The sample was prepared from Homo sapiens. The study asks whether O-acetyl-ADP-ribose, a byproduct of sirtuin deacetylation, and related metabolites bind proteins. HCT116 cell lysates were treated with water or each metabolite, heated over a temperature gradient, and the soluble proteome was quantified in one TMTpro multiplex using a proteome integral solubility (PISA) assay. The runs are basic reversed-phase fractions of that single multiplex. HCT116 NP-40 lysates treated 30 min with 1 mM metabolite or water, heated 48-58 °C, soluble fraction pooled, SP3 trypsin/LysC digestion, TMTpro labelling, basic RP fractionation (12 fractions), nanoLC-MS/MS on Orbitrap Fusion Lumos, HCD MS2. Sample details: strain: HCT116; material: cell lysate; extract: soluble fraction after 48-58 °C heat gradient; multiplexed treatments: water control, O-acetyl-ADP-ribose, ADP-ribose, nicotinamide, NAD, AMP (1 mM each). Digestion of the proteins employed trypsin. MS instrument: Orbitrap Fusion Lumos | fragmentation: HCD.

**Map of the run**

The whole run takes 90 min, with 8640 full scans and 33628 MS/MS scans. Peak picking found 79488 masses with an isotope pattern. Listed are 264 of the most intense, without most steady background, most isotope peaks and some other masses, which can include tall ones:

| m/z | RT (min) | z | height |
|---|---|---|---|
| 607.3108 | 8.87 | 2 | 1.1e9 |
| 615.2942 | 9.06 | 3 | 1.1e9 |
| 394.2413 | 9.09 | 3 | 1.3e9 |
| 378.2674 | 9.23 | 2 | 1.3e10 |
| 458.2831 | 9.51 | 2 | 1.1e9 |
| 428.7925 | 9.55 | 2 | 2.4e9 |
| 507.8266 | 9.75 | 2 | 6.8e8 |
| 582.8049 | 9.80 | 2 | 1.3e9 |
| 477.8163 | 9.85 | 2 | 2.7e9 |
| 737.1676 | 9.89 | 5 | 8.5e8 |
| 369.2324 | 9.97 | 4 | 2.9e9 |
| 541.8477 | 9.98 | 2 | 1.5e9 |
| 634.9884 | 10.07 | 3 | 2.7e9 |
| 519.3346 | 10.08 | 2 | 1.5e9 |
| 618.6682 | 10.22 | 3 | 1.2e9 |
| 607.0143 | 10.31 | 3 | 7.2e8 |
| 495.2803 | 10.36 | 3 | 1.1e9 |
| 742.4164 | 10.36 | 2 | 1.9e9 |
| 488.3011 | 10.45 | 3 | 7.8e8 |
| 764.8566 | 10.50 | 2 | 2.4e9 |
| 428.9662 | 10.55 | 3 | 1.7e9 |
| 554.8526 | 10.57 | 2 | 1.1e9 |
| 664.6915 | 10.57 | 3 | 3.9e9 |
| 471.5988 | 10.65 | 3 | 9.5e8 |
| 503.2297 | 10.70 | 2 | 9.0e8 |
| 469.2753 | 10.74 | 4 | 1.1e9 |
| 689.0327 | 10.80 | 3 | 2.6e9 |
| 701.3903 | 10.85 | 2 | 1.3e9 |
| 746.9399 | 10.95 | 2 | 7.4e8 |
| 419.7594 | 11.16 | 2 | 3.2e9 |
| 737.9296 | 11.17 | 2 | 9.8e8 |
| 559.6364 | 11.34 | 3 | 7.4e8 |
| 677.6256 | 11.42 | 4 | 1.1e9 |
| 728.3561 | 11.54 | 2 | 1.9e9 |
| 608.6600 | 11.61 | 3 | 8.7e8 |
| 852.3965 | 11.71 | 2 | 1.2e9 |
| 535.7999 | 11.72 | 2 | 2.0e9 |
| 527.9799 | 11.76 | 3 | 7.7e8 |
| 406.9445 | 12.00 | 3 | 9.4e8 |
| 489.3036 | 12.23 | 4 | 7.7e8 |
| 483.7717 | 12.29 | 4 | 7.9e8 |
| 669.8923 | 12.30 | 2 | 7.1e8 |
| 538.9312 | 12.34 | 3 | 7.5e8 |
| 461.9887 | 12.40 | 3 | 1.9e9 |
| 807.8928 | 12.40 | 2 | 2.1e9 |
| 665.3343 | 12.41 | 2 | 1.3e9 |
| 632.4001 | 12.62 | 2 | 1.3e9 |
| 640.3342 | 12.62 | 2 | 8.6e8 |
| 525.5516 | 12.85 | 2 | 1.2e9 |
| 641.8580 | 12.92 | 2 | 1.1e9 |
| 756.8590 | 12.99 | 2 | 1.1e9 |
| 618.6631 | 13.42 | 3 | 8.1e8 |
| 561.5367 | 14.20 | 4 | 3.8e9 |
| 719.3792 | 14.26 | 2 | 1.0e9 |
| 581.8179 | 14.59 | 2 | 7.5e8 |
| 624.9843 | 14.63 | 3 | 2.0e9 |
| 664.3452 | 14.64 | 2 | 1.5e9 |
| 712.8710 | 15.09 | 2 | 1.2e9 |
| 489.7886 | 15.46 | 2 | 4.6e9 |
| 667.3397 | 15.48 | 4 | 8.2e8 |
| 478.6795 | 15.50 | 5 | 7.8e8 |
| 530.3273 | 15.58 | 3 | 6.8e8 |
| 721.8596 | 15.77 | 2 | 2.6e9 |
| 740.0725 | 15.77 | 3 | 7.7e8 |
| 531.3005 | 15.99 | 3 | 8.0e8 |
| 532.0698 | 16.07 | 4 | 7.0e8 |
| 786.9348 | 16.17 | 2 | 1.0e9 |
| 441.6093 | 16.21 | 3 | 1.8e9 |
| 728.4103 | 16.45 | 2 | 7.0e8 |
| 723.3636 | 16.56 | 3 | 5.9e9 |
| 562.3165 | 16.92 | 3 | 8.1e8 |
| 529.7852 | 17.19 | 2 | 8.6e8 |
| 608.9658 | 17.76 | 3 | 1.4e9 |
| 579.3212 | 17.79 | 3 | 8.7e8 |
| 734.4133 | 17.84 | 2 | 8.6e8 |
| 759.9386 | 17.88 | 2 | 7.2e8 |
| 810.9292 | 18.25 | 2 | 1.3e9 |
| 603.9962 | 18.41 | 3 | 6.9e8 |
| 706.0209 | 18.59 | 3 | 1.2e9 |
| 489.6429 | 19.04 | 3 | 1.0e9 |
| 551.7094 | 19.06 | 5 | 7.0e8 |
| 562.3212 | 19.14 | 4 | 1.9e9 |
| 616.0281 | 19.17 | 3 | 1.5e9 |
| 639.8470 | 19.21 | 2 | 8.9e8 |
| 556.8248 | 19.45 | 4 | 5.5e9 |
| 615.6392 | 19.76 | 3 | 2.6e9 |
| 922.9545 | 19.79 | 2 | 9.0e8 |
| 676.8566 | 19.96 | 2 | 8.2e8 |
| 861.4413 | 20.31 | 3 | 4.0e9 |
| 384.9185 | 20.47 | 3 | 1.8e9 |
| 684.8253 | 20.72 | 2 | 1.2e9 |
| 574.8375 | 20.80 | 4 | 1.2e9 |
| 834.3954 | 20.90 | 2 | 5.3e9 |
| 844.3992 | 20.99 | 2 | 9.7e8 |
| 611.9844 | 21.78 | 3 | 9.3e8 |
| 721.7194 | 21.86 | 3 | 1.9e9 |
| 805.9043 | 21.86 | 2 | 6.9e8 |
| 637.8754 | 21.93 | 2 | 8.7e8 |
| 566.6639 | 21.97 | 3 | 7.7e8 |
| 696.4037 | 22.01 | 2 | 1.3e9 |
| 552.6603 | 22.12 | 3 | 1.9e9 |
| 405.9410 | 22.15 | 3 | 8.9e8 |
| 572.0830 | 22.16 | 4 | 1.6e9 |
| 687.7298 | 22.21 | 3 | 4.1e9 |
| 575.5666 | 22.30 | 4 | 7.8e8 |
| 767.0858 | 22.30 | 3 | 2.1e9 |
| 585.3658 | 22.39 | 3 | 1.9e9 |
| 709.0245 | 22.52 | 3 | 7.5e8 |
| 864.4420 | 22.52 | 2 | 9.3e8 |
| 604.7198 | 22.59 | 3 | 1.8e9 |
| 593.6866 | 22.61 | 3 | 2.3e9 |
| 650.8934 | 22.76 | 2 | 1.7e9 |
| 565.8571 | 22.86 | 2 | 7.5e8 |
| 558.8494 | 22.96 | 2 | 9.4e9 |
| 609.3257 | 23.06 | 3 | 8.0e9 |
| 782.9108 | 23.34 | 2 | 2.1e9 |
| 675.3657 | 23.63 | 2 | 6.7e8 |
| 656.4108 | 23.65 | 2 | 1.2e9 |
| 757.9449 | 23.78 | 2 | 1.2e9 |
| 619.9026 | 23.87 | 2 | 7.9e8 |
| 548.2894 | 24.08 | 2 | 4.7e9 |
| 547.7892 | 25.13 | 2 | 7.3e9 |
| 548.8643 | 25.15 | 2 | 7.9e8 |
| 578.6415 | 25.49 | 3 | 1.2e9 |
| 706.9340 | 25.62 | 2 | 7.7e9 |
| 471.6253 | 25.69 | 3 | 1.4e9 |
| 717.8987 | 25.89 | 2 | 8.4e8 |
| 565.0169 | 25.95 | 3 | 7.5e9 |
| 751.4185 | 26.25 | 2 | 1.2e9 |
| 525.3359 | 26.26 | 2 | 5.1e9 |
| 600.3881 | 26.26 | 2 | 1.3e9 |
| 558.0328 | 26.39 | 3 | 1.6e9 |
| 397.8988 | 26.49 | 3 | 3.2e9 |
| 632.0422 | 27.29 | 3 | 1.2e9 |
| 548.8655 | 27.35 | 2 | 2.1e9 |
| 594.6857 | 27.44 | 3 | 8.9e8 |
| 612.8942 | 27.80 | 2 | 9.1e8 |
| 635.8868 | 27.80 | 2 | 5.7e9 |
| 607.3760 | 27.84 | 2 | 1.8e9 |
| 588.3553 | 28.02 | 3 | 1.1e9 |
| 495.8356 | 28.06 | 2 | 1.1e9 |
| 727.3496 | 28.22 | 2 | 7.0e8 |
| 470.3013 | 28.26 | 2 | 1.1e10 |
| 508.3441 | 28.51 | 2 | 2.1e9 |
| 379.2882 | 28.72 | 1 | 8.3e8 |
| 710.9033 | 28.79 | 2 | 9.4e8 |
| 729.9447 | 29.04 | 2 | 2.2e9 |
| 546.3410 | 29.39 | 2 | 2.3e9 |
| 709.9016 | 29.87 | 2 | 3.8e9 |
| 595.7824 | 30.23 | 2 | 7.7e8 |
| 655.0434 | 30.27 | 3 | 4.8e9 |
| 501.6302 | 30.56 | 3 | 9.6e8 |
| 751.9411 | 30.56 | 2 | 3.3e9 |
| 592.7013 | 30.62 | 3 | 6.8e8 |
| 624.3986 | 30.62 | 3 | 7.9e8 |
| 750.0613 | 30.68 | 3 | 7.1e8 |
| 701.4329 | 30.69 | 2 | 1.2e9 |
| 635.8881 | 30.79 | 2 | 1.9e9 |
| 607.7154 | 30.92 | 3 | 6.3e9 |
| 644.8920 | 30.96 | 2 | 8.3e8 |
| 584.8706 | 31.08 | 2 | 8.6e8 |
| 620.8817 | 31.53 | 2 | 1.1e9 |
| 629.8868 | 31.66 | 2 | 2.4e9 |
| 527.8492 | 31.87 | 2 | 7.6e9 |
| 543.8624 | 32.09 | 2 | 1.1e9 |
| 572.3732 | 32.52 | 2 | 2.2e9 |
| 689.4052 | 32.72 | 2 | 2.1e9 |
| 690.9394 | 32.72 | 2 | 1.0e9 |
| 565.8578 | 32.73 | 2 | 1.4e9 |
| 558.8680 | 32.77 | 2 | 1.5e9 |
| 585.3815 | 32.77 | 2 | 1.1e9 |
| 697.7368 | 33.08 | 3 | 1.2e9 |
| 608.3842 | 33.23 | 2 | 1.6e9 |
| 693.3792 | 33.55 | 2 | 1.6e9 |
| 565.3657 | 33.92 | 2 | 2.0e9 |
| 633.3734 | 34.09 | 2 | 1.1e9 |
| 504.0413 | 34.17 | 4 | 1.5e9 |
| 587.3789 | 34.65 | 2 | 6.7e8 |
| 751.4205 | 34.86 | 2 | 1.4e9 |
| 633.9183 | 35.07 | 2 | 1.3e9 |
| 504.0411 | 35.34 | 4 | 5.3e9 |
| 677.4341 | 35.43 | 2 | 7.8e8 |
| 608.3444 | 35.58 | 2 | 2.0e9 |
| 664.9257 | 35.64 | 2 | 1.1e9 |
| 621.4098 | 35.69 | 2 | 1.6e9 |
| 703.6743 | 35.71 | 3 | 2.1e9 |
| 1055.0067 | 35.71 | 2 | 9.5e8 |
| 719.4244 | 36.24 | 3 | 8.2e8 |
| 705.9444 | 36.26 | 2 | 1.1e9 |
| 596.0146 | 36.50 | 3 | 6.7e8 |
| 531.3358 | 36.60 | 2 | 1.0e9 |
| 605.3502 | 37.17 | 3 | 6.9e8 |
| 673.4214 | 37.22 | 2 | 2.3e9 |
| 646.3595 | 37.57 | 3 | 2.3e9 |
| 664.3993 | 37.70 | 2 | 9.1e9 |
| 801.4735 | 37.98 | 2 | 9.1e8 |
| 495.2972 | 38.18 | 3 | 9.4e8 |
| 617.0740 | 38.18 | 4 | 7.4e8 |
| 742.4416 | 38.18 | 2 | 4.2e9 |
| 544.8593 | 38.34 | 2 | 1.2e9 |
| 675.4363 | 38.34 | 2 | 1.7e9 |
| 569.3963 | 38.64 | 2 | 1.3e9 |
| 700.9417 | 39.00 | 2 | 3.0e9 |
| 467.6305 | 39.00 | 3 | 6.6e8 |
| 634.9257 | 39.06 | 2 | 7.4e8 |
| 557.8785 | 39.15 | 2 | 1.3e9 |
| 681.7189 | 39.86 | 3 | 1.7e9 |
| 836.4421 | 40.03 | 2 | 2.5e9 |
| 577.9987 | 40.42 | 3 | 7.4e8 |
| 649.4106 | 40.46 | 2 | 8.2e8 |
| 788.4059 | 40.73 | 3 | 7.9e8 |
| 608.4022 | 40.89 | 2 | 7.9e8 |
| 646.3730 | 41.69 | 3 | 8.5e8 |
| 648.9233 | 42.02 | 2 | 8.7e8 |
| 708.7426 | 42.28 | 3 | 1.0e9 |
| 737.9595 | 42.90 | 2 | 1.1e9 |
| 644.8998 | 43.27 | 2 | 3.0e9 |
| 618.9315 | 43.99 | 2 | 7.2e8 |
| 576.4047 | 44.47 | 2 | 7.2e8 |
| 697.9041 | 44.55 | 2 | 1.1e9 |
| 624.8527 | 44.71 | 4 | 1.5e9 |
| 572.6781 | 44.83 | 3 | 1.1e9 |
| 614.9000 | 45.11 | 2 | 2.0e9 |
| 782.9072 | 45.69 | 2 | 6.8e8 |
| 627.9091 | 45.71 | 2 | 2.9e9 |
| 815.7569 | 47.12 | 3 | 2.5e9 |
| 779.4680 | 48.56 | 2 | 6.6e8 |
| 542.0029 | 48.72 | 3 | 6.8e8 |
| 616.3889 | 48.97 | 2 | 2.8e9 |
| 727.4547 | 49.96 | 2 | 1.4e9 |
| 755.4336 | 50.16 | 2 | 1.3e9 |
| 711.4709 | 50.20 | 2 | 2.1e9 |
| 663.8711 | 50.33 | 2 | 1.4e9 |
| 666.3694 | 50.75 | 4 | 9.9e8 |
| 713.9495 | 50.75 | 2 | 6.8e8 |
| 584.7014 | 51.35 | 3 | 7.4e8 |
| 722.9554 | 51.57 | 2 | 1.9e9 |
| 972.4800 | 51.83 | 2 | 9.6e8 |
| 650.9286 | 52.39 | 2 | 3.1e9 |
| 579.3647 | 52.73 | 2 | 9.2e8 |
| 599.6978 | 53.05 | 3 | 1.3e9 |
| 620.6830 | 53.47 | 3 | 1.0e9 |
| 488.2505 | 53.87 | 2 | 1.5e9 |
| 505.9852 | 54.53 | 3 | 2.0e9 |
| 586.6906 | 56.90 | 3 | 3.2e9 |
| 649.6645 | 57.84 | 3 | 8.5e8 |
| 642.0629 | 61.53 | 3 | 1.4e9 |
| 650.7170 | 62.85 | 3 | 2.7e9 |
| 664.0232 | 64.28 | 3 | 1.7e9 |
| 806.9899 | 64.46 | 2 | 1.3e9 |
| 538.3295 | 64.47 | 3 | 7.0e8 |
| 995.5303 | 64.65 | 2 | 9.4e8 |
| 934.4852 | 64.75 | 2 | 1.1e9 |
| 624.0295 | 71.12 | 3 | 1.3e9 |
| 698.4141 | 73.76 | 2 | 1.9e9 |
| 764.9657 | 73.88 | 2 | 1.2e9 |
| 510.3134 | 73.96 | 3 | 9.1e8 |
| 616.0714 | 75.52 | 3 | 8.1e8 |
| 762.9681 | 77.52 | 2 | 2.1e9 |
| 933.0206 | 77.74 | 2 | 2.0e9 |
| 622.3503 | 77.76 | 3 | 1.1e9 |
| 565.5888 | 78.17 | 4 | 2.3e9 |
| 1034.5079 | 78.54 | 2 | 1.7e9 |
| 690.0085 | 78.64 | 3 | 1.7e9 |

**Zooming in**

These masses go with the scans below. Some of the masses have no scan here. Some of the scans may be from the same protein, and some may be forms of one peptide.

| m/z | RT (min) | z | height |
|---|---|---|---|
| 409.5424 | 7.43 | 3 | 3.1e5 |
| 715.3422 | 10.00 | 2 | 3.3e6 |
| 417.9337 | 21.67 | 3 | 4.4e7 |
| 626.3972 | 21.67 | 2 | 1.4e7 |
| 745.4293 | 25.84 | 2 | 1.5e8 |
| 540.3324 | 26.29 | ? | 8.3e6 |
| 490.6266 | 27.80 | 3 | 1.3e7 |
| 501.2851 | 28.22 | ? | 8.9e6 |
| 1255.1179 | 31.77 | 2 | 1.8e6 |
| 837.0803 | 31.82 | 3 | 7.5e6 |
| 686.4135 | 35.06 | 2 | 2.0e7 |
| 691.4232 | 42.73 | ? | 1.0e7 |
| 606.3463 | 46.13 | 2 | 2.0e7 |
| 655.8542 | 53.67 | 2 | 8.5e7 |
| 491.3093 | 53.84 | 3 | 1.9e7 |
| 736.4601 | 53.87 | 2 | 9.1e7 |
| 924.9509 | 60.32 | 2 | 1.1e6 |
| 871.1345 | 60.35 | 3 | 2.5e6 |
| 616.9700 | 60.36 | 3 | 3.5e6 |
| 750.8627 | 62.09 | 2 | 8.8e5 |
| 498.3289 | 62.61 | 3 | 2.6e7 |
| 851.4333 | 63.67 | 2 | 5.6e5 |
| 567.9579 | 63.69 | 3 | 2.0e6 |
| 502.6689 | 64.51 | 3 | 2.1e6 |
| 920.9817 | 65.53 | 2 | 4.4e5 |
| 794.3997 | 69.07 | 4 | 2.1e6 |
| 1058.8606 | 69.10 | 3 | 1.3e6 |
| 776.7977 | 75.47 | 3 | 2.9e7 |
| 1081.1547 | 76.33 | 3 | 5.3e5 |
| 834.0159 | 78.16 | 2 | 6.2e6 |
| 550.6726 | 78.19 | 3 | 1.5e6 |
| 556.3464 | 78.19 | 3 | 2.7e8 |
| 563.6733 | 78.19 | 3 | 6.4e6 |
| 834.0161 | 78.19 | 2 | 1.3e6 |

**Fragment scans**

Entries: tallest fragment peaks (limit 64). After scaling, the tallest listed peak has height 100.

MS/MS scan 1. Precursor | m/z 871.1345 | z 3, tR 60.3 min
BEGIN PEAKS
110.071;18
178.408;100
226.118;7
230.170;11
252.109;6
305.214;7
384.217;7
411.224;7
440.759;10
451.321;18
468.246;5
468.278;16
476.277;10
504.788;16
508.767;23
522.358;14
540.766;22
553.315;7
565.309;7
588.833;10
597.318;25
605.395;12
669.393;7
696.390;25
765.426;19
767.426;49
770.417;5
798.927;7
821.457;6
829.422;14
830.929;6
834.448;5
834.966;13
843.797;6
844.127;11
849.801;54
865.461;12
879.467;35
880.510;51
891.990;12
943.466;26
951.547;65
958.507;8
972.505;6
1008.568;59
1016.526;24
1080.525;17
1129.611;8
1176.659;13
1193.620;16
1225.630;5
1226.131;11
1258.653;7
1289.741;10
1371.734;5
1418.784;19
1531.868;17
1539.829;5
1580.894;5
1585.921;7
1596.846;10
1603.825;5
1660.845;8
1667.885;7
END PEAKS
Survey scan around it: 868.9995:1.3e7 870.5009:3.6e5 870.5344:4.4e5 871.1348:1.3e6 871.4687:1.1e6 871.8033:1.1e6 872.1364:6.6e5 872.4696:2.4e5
Peptide: (+304.21)-YEVALAGPALELHNC(+57.02)M(+15.99)AK(+304.21) - secure, 99%
Peak labels: 951.55 b6, 1008.57 b7, 849.80 precursor-CH4SO^3+, 880.51 b5, 767.43 b4, 879.47 y5-CH4SO, 943.47 y5, 696.39 b3, 597.32 b2, 1016.53 y6-CH4SO, 508.77 y6-CH4SO^2+, 540.77 y6^2+, 765.43 y4-CH4SO, 1418.78 b11, 110.07 Imm-H, 451.32 y1, 1080.53 y6, 1531.87 b12, 468.28 b1, 829.42 y4, 522.36 y2, 1176.66 b9, 834.97 b13^2+, 865.46 precursor-NH3^3+, 891.99 b14^2+, 605.40 y3-CH4SO, 1596.85 y12-CH4SO, 1289.74 b10, 1129.61 y7-CH4SO, 1660.85 y12, 958.51 y15^2+, 226.12 int AGP, 798.93 y12-CH4SO^2+, 1258.65 y8-CH4SO, 669.39 y3, 305.21 whole tag, 411.22 int PALE, 1667.89 y13-CH4SO, 830.93 y12^2+, 252.11 int HN, 1539.83 y11-CH4SO, 1371.73 y9-CH4SO, 1603.83 y11

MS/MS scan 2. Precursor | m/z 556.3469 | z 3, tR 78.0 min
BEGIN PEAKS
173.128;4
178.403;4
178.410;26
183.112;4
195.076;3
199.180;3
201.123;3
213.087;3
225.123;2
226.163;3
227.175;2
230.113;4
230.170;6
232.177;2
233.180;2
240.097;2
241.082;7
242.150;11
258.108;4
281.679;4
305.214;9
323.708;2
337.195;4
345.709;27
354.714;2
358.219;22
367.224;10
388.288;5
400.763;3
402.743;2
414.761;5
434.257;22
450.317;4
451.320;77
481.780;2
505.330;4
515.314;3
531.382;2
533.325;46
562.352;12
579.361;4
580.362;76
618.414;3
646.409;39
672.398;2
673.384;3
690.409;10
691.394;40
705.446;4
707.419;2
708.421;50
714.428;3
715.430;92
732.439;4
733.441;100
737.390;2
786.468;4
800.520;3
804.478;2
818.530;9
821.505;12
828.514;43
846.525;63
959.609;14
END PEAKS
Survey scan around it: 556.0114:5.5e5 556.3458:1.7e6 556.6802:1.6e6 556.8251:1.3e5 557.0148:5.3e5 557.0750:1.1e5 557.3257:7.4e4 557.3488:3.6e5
Peptide: (+304.21)-EVLSLLQEK(+304.21) - secure, 99%
Peak labels: 733.44 b4, 715.43 b4-H2O, 451.32 y1, 580.36 y2, 846.53 b5, 708.42 y3, 533.33 b2, 828.51 b5-H2O, 691.39 y3-NH3, 646.41 b3, 345.71 y3-H2O^2+, 434.26 b1, 959.61 b6, 821.51 y4, 562.35 y2-H2O, 242.15 int LQ, 690.41 y3-H2O, 818.53 a5, 305.21 whole tag, 705.45 a4, 258.11 int QE, 183.11 int LS-H2O, 505.33 a2, 281.68 y2-H2O^2+, 230.11 int QE-CO, 173.13 int LS-CO, 226.16 y1^2+, 199.18 int LL-CO, 515.31 b2-H2O, 201.12 int LS, 618.41 a3, 402.74 y4-NH3^2+, 240.10 int QE-H2O, 804.48 y4-NH3, 227.18 int LL, 354.71 y3^2+

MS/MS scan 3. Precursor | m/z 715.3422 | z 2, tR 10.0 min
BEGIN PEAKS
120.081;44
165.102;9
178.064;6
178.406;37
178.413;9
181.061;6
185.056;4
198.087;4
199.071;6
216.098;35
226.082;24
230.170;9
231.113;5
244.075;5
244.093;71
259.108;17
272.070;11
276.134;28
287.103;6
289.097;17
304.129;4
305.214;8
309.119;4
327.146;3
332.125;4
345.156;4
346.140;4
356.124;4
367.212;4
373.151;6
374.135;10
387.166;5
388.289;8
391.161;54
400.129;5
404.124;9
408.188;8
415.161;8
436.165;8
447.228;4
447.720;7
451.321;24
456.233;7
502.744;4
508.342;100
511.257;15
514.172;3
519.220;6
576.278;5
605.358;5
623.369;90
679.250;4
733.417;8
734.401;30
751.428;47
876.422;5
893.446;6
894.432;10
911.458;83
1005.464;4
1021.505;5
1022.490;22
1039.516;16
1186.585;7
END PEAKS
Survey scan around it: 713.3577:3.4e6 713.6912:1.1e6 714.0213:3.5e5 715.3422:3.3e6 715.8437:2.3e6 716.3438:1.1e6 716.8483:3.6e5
Peptide: NEFQC(+57.02)QDGK(+304.21) - secure, 99%
Peak labels: 508.34 y2, 623.37 y3, 911.46 y5, 244.09 b2, 391.16 b3, 751.43 y4, 120.08 Imm-F, 216.10 a2, 734.40 y4-NH3, 276.13 int FQ, 451.32 y1, 226.08 b2-H2O, 1022.49 y6-NH3, 289.10 int QC(+57.02), 1039.52 y6, 511.26 y6-H2O^2+, 894.43 y5-NH3, 374.14 b3-NH3, 404.12 int C(+57.02)QD, 305.21 whole tag, 436.17 int FQC(+57.02), 733.42 y4-H2O, 447.72 y5-NH3^2+, 456.23 y5^2+, 1186.59 y7, 373.15 b3-H2O, 519.22 b4, 893.45 y5-H2O, 1021.51 y6-H2O, 605.36 y3-H2O, 447.23 y5-H2O^2+, 367.21 y4-H2O^2+, 679.25 b5

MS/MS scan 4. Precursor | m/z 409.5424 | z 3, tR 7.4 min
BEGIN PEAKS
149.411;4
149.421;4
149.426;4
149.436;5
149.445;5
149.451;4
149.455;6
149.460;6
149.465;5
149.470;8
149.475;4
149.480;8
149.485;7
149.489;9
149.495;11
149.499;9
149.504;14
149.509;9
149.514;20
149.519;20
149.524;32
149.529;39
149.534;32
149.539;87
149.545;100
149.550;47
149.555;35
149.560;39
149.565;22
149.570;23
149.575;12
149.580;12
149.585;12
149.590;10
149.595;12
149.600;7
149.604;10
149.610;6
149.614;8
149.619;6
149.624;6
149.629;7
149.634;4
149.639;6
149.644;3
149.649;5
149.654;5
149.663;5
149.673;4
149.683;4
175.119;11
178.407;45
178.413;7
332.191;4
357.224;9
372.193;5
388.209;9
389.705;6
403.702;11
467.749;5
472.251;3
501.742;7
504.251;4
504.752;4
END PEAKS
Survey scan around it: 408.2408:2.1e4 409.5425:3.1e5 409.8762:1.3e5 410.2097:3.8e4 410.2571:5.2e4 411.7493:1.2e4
Peptide: (+304.21)-DRDDM(+15.99)VR - favoured, 80% or none of these - outside chance, 20%
Peak labels: 403.70 b4^2+, 175.12 y1, 357.22 y3-CH4SO, 388.21 precursor-CH4SO^3+, 472.25 y4-CH4SO

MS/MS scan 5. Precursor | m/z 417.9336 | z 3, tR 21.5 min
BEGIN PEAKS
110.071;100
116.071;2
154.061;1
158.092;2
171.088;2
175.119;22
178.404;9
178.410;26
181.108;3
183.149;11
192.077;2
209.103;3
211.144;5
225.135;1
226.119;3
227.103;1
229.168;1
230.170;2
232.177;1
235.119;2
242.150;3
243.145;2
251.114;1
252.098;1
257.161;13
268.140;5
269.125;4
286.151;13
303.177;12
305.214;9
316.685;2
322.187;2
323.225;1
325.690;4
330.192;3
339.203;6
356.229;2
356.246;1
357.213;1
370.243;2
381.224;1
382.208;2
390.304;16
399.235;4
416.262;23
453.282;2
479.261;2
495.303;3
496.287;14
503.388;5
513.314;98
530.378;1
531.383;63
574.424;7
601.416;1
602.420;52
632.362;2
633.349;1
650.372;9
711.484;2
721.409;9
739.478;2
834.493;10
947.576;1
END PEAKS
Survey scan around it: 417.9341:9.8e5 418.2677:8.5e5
Peptide: (+304.21)-LLAHPLQR - secure, 99%
Peak labels: 110.07 Imm-H, 513.31 y4, 531.38 b2, 602.42 b3, 416.26 y3, 175.12 y1, 390.30 a1, 496.29 y4-NH3, 286.15 y2-NH3, 257.16 y4^2+, 303.18 y2, 183.15 int PL-CO, 834.49 y7, 721.41 y6, 650.37 y5, 305.21 whole tag, 574.42 a3, 339.20 int PLQ, 211.14 int PL, 503.39 a2, 325.69 y5^2+, 399.24 y3-NH3, 242.15 int LQ, 181.11 int AH-CO, 495.30 y4-H2O, 209.10 int AH, 370.24 b4^2+, 235.12 int HP, 158.09 y1-NH3, 322.19 int LAH, 711.48 a4, 739.48 b4, 633.35 y5-NH3

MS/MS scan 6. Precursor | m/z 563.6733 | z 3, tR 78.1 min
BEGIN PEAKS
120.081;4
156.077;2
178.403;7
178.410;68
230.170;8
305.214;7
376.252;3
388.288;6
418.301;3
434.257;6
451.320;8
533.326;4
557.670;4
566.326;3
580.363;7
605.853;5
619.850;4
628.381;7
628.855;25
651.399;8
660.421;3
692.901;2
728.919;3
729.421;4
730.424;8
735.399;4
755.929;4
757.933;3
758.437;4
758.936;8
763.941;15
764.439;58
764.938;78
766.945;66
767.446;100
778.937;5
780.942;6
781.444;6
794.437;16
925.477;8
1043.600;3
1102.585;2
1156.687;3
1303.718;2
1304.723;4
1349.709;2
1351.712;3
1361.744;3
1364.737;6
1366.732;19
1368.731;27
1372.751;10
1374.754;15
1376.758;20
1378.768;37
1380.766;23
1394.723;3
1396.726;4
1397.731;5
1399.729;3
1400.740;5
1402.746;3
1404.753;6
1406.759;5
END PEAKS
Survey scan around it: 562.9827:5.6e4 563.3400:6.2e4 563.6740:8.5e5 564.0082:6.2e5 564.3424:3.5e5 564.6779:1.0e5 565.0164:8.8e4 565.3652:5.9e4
Peptide: unassigned

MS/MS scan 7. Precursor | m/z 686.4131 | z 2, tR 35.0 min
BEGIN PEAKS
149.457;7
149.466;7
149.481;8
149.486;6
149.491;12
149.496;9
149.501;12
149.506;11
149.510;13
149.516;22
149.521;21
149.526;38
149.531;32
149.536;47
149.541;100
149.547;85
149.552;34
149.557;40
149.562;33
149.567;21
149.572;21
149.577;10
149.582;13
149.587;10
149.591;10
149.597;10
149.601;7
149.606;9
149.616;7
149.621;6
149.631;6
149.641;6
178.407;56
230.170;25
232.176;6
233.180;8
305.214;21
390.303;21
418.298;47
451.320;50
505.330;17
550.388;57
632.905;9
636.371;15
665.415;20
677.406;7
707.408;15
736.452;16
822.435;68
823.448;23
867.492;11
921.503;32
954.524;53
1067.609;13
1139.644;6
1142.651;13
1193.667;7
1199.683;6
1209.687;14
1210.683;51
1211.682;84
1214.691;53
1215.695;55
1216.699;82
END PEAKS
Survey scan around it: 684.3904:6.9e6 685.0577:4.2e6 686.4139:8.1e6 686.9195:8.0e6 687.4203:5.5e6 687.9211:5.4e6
Peptide: (+304.21)-ISMADVK(+304.21) - secure, 99%
Peak labels: 822.44 b5, 550.39 y2, 954.52 y6, 451.32 y1, 418.30 b1, 921.50 b6, 305.21 whole tag, 390.30 a1, 665.42 y3, 505.33 b2, 736.45 y4, 636.37 b3, 707.41 b4, 867.49 y5, 677.41 precursor-H2O^2+

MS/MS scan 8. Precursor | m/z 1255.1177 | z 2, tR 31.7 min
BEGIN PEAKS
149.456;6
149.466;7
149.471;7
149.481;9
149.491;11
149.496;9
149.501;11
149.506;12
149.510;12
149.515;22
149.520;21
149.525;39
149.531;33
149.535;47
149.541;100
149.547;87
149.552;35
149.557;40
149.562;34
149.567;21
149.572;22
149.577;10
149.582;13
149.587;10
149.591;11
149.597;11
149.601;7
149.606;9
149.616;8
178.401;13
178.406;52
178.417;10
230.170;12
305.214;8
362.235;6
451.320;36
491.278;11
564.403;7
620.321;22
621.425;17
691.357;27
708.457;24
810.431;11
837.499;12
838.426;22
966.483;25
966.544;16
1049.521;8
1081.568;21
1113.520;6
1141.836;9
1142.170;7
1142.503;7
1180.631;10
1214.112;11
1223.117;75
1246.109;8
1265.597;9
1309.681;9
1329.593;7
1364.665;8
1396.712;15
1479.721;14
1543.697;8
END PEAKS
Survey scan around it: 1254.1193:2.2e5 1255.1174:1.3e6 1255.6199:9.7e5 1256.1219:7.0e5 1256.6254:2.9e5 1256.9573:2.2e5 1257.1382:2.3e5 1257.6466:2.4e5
Peptide: (+304.21)-GEEAFQM(+15.99)SEVDEESGLK(+304.21) - secure, 99%
Peak labels: 1223.12 precursor-CH4SO^2+, 451.32 y1, 691.36 b4, 966.48 b6, 708.46 y4, 838.43 b5, 620.32 b3, 1081.57 y7, 621.43 y3, 966.54 y6, 1396.71 y10, 837.50 y5, 491.28 b2, 810.43 a5, 1180.63 y8, 1265.60 b9-CH4SO, 1309.68 y9, 1049.52 b7-CH4SO, 1364.67 b10-CH4SO, 1246.11 precursor-H2O^2+, 305.21 whole tag, 1543.70 b11, 564.40 y2, 1329.59 b9, 1113.52 b7, 362.24 b1

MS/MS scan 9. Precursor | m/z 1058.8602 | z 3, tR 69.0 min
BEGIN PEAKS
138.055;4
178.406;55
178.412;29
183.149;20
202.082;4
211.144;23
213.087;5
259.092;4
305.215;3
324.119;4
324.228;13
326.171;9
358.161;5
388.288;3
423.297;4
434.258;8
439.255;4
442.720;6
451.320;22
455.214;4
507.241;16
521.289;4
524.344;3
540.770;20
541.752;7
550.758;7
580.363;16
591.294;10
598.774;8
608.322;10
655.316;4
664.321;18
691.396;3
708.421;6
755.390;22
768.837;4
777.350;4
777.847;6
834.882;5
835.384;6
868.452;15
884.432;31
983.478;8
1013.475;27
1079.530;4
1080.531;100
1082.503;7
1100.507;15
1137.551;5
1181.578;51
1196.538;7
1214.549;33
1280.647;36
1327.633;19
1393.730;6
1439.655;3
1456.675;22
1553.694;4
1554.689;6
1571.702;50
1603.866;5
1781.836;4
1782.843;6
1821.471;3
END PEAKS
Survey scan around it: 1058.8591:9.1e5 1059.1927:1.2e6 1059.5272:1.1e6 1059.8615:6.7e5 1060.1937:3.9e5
Peptide: (+304.21)-ESSFEESNIEDPLIVTPDC(+57.02)QEK(+304.21) - secure, 99%
Peak labels: 1080.53 y6, 1181.58 y7, 1571.70 b11, 1280.65 y8, 1214.55 b8, 884.43 b5, 1013.48 b6, 211.14 int PL, 451.32 y1, 1456.68 b10, 755.39 b4, 540.77 y6^2+, 183.15 int PL-CO, 1327.63 b9, 580.36 y2, 868.45 y4, 1100.51 b7, 324.23 int PLI, 591.29 y7^2+, 608.32 b3, 326.17 int DPL, 983.48 y5, 434.26 b1, 1082.50 b7-H2O, 1196.54 b8-H2O, 708.42 y3, 1554.69 b11-NH3, 1393.73 y9, 1782.84 b13 13C, 1137.55 y17-NH3^2+, 1603.87 y11, 213.09 int DP, 358.16 int IED, 521.29 b2, 455.21 int IEDP, 423.30 int PLIV, 259.09 int EE, 1553.69 b11-H2O, 202.08 int SN, 1781.84 b13, 439.26 int DPLI, 1439.66 b10-NH3, 524.34 int PLIVT, 691.40 y3-NH3, 305.22 whole tag

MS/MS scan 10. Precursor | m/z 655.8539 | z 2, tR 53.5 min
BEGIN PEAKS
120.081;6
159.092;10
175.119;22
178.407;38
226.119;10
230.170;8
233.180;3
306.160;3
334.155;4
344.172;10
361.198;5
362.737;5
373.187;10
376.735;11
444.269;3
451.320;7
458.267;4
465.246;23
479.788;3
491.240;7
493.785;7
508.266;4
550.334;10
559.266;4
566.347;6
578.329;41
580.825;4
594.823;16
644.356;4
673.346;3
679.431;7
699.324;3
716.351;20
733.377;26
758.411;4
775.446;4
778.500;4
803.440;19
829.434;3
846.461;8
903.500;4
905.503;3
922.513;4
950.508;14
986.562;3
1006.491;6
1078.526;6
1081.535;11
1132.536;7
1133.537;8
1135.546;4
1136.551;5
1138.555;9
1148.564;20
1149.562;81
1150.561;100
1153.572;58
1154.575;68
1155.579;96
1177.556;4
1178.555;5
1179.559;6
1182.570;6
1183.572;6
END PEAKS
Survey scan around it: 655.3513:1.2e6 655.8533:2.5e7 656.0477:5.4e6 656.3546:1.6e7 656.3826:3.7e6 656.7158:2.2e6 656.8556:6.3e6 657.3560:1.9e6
Peptide: (+304.21)-C(+57.02)IPQFWR - secure, 98%
Peak labels: 578.33 b2, 733.38 y5, 465.25 b1, 175.12 y1, 716.35 y5-NH3, 803.44 b4, 950.51 b5, 344.17 y2-NH3, 373.19 int PQF, 159.09 Imm-W, 550.33 a2, 846.46 y6, 491.24 y3-NH3, 120.08 Imm-F, 361.20 y2, 508.27 y3, 775.45 a4, 559.27 int PQFW, 922.51 a5, 829.43 y6-NH3

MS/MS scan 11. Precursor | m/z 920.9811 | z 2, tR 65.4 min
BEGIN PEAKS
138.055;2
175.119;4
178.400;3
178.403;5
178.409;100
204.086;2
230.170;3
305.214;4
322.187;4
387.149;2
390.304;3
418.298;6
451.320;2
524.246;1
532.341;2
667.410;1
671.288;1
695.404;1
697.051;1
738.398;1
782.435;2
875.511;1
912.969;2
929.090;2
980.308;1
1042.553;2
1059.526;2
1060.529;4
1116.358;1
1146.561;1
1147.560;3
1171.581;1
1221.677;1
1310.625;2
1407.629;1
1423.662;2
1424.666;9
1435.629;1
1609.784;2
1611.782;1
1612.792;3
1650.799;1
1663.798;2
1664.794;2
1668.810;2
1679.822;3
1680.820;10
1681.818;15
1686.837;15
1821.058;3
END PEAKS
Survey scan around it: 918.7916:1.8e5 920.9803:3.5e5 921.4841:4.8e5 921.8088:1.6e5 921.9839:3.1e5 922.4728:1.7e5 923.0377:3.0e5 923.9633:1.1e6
Peptide: (+304.21)-INYSPYVNYFTR - probable, 90%
Peak labels: 418.30 b1, 305.21 whole tag, 175.12 y1, 390.30 a1, 782.44 b4, 1059.53 y8, 1423.66 y11, 532.34 b2, 1042.55 b6, 667.41 a3, 1146.56 y9, 695.40 b3

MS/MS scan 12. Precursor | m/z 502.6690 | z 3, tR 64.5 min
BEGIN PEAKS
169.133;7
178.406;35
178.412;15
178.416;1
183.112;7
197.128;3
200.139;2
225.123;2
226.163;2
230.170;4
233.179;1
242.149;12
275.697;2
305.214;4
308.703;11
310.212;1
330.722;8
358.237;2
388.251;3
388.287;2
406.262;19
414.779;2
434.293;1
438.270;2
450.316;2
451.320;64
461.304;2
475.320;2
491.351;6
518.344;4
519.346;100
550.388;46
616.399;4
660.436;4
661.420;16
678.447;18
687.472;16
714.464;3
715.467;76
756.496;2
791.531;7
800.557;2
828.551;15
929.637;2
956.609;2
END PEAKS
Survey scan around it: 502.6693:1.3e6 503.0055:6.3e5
Peptide: (+304.21)-TIPVLQVK(+304.21) - secure, 99%
Peak labels: 519.35 b2, 715.47 b4, 451.32 y1, 550.39 y2, 406.26 b1, 678.45 y3, 661.42 y3-NH3, 687.47 a4, 828.55 b5, 242.15 int LQ, 169.13 int PV-CO, 791.53 y4, 491.35 a2, 616.40 b3, 305.21 whole tag, 660.44 y3-H2O, 197.13 int PV, 956.61 b6, 226.16 y1^2+, 438.27 int PVLQ, 800.56 a5, 275.70 y2^2+, 310.21 int IPV, 434.29 y1-NH3

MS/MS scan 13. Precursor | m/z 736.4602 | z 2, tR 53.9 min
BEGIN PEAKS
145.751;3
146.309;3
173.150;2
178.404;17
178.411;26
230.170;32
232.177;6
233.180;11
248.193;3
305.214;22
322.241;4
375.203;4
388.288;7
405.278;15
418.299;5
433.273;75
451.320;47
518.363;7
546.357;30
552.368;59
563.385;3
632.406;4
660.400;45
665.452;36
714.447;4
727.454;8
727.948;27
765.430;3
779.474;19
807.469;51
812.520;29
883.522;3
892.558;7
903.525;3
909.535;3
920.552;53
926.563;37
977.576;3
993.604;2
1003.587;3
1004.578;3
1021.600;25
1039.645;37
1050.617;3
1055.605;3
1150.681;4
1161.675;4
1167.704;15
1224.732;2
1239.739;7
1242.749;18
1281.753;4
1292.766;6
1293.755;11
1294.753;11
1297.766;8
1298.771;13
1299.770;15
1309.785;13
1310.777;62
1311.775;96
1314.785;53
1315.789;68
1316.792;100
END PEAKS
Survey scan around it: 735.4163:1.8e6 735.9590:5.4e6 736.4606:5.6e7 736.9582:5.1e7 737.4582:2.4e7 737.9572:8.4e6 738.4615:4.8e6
Peptide: (+304.21)-QLNFLTK(+304.21) - secure, 99%
Peak labels: 433.27 b1, 552.37 y2, 920.55 b5, 807.47 b4, 451.32 y1, 660.40 b3, 1039.65 y6, 926.56 y5, 665.45 y3, 546.36 b2, 812.52 y4, 727.95 precursor-NH3^2+, 1021.60 b6, 305.21 whole tag, 779.47 a4, 405.28 a1, 727.45 precursor-H2O^2+, 518.36 a2, 892.56 a5, 375.20 int LNF, 632.41 a3, 1003.59 b6-H2O, 909.54 y5-NH3, 903.53 b5-NH3, 1004.58 b6-NH3, 993.60 a6

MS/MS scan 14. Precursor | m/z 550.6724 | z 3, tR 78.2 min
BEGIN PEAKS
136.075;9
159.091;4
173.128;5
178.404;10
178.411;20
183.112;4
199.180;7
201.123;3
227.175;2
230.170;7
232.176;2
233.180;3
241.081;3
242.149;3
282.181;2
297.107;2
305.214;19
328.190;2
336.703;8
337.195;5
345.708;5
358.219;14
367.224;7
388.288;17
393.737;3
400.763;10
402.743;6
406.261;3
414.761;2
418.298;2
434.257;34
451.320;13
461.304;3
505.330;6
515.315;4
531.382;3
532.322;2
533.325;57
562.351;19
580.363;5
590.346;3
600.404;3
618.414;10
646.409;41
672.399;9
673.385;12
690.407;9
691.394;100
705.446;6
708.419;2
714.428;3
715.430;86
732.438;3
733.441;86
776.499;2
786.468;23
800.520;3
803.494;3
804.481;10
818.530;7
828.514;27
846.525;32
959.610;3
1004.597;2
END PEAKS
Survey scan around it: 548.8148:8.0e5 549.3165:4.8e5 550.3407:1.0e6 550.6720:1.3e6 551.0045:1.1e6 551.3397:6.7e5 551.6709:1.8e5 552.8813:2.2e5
Against scan 2, the neutral mass is about 17.02 Da lighter. Shared peaks include that scan's b1, b2, b3, b4, b5, b6, y1 and y2. Shifted by that mass: scan 2's y3 to 691.39, y4 to 804.48.
Peptide: (+304.21)-EVLSLLQ(-17.03)EK(+304.21) - favoured, 75% or none of these - outside chance, 25%
Peak labels: 691.39 y3, 733.44 b4, 715.43 b4-H2O, 533.33 b2, 646.41 b3, 434.26 b1, 846.53 b5, 828.51 b5-H2O, 786.47 y4-H2O, 305.21 whole tag, 562.35 y2-H2O, 451.32 y1, 673.39 y3-H2O, 618.41 a3, 804.48 y4, 818.53 a5, 199.18 int LL-CO, 505.33 a2, 402.74 y4^2+, 705.45 a4, 580.36 y2, 337.20 y3-H2O^2+, 173.13 int LS-CO, 183.11 int LS-H2O, 515.32 b2-H2O, 959.61 b6, 241.08 int Q(-17.03)E, 393.74 y4-H2O^2+, 406.26 a1, 201.12 int LS, 227.18 int LL, 1004.60 y6

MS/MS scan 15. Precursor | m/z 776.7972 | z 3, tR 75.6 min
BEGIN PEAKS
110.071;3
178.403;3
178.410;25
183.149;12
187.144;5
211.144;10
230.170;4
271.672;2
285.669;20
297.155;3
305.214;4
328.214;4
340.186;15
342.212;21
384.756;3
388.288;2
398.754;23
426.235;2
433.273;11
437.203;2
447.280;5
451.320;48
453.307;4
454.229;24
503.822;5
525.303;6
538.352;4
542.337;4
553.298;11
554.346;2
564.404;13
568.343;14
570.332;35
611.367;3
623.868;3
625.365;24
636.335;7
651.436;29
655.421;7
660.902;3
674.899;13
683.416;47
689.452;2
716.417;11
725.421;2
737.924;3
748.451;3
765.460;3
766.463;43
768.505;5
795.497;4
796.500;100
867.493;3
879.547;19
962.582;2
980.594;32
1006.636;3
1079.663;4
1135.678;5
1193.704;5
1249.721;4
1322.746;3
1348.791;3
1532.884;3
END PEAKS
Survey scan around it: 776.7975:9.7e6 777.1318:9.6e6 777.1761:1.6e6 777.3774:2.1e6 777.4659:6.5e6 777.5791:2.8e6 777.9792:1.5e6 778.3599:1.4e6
Peptide: (+304.21)-QHIIPLENVTIDSIK(+304.21) - secure, 99%
Peak labels: 796.50 b4, 451.32 y1, 683.42 b3, 766.46 y4, 570.33 b2, 980.59 y6, 651.44 y3, 454.23 int PLEN, 625.37 b8^2+, 398.75 b4^2+, 342.21 b3^2+, 285.67 b2^2+, 879.55 y5, 340.19 int PLE, 568.34 b7^2+, 564.40 y2, 674.90 b9^2+, 183.15 int IP-CO, 716.42 b10-H2O^2+, 433.27 b1, 553.30 int PLENV, 211.14 int IP, 655.42 a3, 768.51 a4, 503.82 b6^2+, 1135.68 b7, 1193.70 y8, 447.28 b5^2+, 1249.72 b8, 305.21 whole tag, 1079.66 y7, 542.34 a2, 1006.64 b6, 1532.88 y11, 110.07 Imm-H, 748.45 y4-H2O, 1322.75 y9, 1348.79 b9, 962.58 y6-H2O, 725.42 b10^2+

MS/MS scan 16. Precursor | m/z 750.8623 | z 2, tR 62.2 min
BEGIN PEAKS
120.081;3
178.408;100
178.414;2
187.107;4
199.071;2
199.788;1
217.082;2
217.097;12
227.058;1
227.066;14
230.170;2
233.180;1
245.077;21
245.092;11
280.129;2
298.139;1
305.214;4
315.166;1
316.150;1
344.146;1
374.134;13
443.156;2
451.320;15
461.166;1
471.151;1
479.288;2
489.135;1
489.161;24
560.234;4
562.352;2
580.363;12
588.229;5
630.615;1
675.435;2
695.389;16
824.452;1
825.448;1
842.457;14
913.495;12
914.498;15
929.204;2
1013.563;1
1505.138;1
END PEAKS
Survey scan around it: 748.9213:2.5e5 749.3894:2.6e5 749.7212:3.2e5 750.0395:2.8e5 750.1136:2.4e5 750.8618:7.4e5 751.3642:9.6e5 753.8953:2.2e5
Peptide: unknown

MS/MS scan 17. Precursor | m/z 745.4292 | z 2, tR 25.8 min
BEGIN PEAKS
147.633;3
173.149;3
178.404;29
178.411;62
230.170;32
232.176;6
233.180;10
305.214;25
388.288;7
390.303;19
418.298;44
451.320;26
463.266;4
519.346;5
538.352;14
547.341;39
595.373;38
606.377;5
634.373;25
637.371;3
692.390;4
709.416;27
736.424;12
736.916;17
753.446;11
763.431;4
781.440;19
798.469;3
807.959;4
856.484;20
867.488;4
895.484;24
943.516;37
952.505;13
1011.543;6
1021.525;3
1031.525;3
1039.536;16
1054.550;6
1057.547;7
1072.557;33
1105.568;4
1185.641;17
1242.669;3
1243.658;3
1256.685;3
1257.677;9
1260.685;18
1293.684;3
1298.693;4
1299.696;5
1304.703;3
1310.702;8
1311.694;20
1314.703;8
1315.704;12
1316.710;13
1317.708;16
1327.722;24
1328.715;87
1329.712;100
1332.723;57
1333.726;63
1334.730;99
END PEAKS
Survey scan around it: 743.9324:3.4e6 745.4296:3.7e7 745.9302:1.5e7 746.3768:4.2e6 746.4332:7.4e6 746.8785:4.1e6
Peptide: (+304.21)-LESFNGSK(+304.21) - secure, 99%
Peak labels: 418.30 b1, 547.34 b2, 595.37 y3, 943.52 y6, 1072.56 y7, 709.42 y4, 451.32 y1, 305.21 whole tag, 634.37 b3, 895.48 b5, 856.48 y5, 781.44 b4, 390.30 a1, 736.92 precursor-NH3^2+, 1039.54 b7, 538.35 y2, 952.51 b6, 736.42 precursor-H2O^2+, 753.45 a4, 1011.54 a7, 1054.55 y7-H2O, 519.35 a2, 606.38 a3, 763.43 b4-H2O, 692.39 y4-NH3, 867.49 a5, 1021.53 b7-H2O

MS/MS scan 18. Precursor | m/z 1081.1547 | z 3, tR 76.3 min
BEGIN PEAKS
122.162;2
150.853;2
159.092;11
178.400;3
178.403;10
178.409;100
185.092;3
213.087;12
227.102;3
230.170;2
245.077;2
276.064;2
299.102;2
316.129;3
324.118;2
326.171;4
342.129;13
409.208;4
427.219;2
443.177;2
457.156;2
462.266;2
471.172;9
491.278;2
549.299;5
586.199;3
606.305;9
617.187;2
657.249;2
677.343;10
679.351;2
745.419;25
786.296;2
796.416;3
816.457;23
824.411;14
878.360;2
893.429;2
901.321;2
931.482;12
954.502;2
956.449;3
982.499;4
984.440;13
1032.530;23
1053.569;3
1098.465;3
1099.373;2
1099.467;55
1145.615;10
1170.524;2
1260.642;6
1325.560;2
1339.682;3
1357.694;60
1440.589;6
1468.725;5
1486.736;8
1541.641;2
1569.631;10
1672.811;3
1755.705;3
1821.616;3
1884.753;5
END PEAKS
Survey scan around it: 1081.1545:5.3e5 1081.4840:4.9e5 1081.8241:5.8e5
Peptide: (+304.21)-GEDAFC(+57.02)DPEDEWEPDITDAPVSSLSR - secure, 99%
Peak labels: 1357.69 y13, 1099.47 b7, 745.42 y7, 1032.53 y10, 816.46 y8, 824.41 b5, 342.13 int DPE, 984.44 b6, 931.48 y9, 213.09 int DP, 159.09 Imm-W, 677.34 b4, 1569.63 b11, 1145.62 y11, 606.31 b3, 471.17 int PEDE, 1486.74 y14, 1440.59 b10, 1260.64 y12, 1468.73 y14-H2O, 1884.75 b13, 549.30 y5, 326.17 int PDI, 227.10 int PE, 796.42 a5, 185.09 int DP-CO, 1672.81 y15, 316.13 int EW, 956.45 a6, 1755.71 b12, 1339.68 y13-H2O, 679.35 y13^2+, 276.06 int C(+57.02)D, 1325.56 b9, 457.16 int DPED, 462.27 y4, 1541.64 a11, 491.28 b2, 324.12 int DPE-H2O, 786.30 int PEDEWE, 245.08 int ED, 427.22 int PDIT, 657.25 int PEDEW

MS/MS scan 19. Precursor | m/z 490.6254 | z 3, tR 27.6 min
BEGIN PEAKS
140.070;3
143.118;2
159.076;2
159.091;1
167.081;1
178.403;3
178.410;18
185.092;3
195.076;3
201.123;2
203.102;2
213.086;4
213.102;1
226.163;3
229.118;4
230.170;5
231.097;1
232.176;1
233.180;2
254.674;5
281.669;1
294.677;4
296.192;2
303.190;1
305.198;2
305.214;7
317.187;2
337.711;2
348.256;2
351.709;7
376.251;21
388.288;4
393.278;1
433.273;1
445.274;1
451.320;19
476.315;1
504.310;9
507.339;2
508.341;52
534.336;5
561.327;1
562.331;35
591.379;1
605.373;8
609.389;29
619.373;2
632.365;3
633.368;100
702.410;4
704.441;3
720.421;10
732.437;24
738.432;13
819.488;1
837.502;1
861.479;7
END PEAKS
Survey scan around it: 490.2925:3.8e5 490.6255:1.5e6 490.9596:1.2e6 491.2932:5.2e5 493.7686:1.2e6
Peptide: (+304.21)-AWAVETGK(+304.21) - secure, 99%
Peak labels: 633.37 b3, 508.34 y2, 562.33 b2, 609.39 y3, 732.44 b4, 376.25 b1, 451.32 y1, 738.43 y4, 720.42 y4-H2O, 605.37 a3, 861.48 b5, 305.21 whole tag, 534.34 a2, 254.67 y2^2+, 229.12 int VE, 213.09 int ET-H2O, 704.44 a4, 226.16 y1^2+, 305.20 y3^2+, 348.26 a1, 201.12 int VE-CO, 296.19 y3-H2O^2+, 159.08 int TG, 203.10 int ET-CO, 159.09 Imm-W, 837.50 y5, 591.38 y3-H2O, 819.49 y5-H2O, 231.10 int ET

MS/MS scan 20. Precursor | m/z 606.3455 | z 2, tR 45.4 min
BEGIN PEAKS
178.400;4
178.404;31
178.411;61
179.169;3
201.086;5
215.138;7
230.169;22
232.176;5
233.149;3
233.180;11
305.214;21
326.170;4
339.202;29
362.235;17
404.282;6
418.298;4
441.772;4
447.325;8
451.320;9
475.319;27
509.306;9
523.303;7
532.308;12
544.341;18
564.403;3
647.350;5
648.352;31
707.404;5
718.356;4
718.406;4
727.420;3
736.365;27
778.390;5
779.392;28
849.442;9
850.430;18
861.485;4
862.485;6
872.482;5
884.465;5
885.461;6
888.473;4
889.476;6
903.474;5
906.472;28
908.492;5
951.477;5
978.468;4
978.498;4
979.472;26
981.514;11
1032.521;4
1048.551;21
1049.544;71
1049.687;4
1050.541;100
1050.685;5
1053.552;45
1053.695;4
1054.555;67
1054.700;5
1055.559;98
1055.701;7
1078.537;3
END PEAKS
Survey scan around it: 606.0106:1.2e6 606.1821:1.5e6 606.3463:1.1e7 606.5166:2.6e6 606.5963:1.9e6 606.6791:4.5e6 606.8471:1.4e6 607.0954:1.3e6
Peptide: none found

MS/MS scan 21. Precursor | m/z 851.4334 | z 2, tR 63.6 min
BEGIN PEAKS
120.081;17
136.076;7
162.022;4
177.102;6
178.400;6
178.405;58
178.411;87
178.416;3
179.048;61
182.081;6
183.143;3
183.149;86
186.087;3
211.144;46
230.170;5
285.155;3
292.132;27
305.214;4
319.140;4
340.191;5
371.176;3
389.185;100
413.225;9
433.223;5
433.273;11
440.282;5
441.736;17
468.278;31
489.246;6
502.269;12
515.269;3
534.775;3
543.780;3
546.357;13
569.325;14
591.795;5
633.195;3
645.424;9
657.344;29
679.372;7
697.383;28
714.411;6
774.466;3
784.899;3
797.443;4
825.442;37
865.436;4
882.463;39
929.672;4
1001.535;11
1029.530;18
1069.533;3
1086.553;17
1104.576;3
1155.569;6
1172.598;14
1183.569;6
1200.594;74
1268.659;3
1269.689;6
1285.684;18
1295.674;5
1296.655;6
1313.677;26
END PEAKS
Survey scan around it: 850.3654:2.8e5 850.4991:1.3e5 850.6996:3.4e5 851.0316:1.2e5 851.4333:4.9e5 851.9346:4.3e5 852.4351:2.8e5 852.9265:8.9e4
Peptide: (+304.21)-YTQQGFGNLPIC(+57.02) - secure, 99%
Peak labels: 389.19 y3, 183.15 int LP-CO, 1200.59 b8, 179.05 y1, 211.14 int LP, 882.46 b5, 825.44 b4, 468.28 b1, 697.38 b3, 292.13 y2, 1313.68 b9, 1029.53 b6, 1285.68 a9, 120.08 Imm-F, 1086.55 b7, 569.33 b2, 1172.60 a8, 502.27 y4, 1001.54 a6, 679.37 b3-H2O, 136.08 Imm-Y, 1183.57 b8-NH3, 1296.66 b9-NH3, 440.28 a1, 1295.67 b9-H2O, 319.14 int FGN, 865.44 b5-NH3, 305.21 whole tag, 797.44 a4, 371.18 y3-H2O, 186.09 int QG, 1069.53 b7-NH3, 285.16 int GNL

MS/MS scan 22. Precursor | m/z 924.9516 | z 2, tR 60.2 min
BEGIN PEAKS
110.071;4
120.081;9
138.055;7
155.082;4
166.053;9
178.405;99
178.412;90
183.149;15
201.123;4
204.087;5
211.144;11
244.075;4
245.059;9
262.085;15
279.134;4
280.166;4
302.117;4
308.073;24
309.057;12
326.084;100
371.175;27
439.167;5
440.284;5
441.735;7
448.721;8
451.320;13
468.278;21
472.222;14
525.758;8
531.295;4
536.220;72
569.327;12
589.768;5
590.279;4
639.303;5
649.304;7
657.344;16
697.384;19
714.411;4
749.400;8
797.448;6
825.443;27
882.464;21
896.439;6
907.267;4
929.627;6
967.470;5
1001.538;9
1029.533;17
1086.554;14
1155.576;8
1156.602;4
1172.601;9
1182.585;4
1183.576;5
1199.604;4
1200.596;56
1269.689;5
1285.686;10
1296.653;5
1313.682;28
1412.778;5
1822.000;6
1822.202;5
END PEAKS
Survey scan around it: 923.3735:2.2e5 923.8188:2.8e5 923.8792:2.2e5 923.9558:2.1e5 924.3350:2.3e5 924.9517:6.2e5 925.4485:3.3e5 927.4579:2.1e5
Relative to scan 21, this peptide measures about 147.04 Da heavier. Recurring here: scan 21's b2, b3, b4, b5, b6, b7, b8 and b9. Moved by the same mass: scan 21's y1 to 326.08 (y2 here), y2 to 439.17 (y3 here), y3 to 536.22 (y4 here), y4 to 649.30 (y5 here).
Peptide: (+304.21)-YTQQGFGNLPIC(+57.02)M(+15.99) - secure, 99%
Peak labels: 326.08 y2, 536.22 y4, 1200.60 b8, 1313.68 b9, 371.18 int PIC(+57.02), 825.44 b4, 308.07 y2-H2O, 882.46 b5, 468.28 b1, 697.38 b3, 1029.53 b6, 183.15 int LP-CO, 262.09 y2-CH4SO, 1086.55 b7, 472.22 y4-CH4SO, 569.33 b2, 211.14 int LP, 1285.69 a9, 1001.54 a6, 1172.60 a8, 166.05 y1, 120.08 Imm-F, 649.30 y5, 797.45 a4, 439.17 y3, 440.28 a1, 1296.65 b9-NH3, 1183.58 b8-NH3, 1182.59 b8-H2O

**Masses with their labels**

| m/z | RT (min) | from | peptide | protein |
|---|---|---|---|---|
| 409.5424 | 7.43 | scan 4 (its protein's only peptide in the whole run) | (+304.21)-DRDDM(+15.99)VR (uncertain) | ATP2B4 (or a close relative), if the peptide is right (rests on one peptide) |
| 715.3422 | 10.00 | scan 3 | NEFQC(+57.02)QDGK(+304.21) | LDLR |
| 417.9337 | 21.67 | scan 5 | (+304.21)-LLAHPLQR | BABAM1 |
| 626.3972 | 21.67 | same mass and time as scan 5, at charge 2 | (+304.21)-LLAHPLQR | BABAM1 |
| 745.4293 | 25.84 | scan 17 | (+304.21)-LESFNGSK(+304.21) | BABAM1 |
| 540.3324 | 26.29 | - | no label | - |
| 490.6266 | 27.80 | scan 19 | (+304.21)-AWAVETGK(+304.21) | IRF6 |
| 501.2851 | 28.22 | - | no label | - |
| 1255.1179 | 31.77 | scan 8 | (+304.21)-GEEAFQM(+15.99)SEVDEESGLK(+304.21) | ZNF638 |
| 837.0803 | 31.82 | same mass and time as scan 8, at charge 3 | (+304.21)-GEEAFQM(+15.99)SEVDEESGLK(+304.21) | ZNF638 |
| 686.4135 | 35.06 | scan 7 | (+304.21)-ISMADVK(+304.21) | ILK |
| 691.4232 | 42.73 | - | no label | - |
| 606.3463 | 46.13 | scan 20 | no label | - |
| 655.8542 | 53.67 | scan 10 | (+304.21)-C(+57.02)IPQFWR | LDLR |
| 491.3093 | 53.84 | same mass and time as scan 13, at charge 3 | (+304.21)-QLNFLTK(+304.21) | ILK |
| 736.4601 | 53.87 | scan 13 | (+304.21)-QLNFLTK(+304.21) | ILK |
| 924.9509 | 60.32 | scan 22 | (+304.21)-YTQQGFGNLPIC(+57.02)M(+15.99) | MTHFD1L |
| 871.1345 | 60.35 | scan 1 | (+304.21)-YEVALAGPALELHNC(+57.02)M(+15.99)AK(+304.21) | BABAM1 |
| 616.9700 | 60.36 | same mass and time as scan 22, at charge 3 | (+304.21)-YTQQGFGNLPIC(+57.02)M(+15.99) | MTHFD1L |
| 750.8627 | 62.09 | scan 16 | no label | - |
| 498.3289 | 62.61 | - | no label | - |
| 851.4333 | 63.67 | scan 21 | (+304.21)-YTQQGFGNLPIC(+57.02) | MTHFD1L |
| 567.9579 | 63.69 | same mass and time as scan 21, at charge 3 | (+304.21)-YTQQGFGNLPIC(+57.02) | MTHFD1L |
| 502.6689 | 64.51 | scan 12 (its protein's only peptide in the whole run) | (+304.21)-TIPVLQVK(+304.21) | KANK1 (rests on one peptide) |
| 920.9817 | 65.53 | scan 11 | (+304.21)-INYSPYVNYFTR | DPY19L4 |
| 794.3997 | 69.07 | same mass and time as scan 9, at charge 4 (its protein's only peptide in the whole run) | (+304.21)-ESSFEESNIEDPLIVTPDC(+57.02)QEK(+304.21) | MASTL (rests on one peptide) |
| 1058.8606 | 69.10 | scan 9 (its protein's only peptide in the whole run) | (+304.21)-ESSFEESNIEDPLIVTPDC(+57.02)QEK(+304.21) | MASTL (rests on one peptide) |
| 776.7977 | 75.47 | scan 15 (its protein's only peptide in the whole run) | (+304.21)-QHIIPLENVTIDSIK(+304.21) | PLEKHF2 (rests on one peptide) |
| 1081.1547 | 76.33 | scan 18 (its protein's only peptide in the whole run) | (+304.21)-GEDAFC(+57.02)DPEDEWEPDITDAPVSSLSR | KIF14 (rests on one peptide) |
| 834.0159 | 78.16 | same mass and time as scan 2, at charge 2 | (+304.21)-EVLSLLQEK(+304.21) | MTHFD1L |
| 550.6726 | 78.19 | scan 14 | (+304.21)-EVLSLLQ(-17.03)EK(+304.21) (uncertain) | MTHFD1L, if the peptide is right |
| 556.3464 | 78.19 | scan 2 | (+304.21)-EVLSLLQEK(+304.21) | MTHFD1L |
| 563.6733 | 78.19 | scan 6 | no label | - |
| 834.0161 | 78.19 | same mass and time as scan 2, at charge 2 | (+304.21)-EVLSLLQEK(+304.21) | MTHFD1L |

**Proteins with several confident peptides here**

- Scans 1, 5 and 17: 3 peptides of BRISC and BRCA1-A complex member 1 (BABAM1, Q9NWV8). These scans cover residues 110-117 and 280-305 of its 329 residues.
- Scans 2, 21 and 22: 3 peptides of Monofunctional C1-tetrahydrofolate synthase, mitochondrial (MTHFD1L, Q6UB35). These scans cover residues 84-92 and 895-907 of its 978 residues. Scan 14 may belong here too.
- Scans 3 and 10: 2 peptides of Low-density lipoprotein receptor (LDLR, P01130). These scans cover residues 30-38 and 82-88 of its 860 residues.
- Scans 7 and 13: 2 peptides of Scaffold protein ILK (ILK, Q13418). These scans cover residues 192-198 and 335-341 of its 452 residues.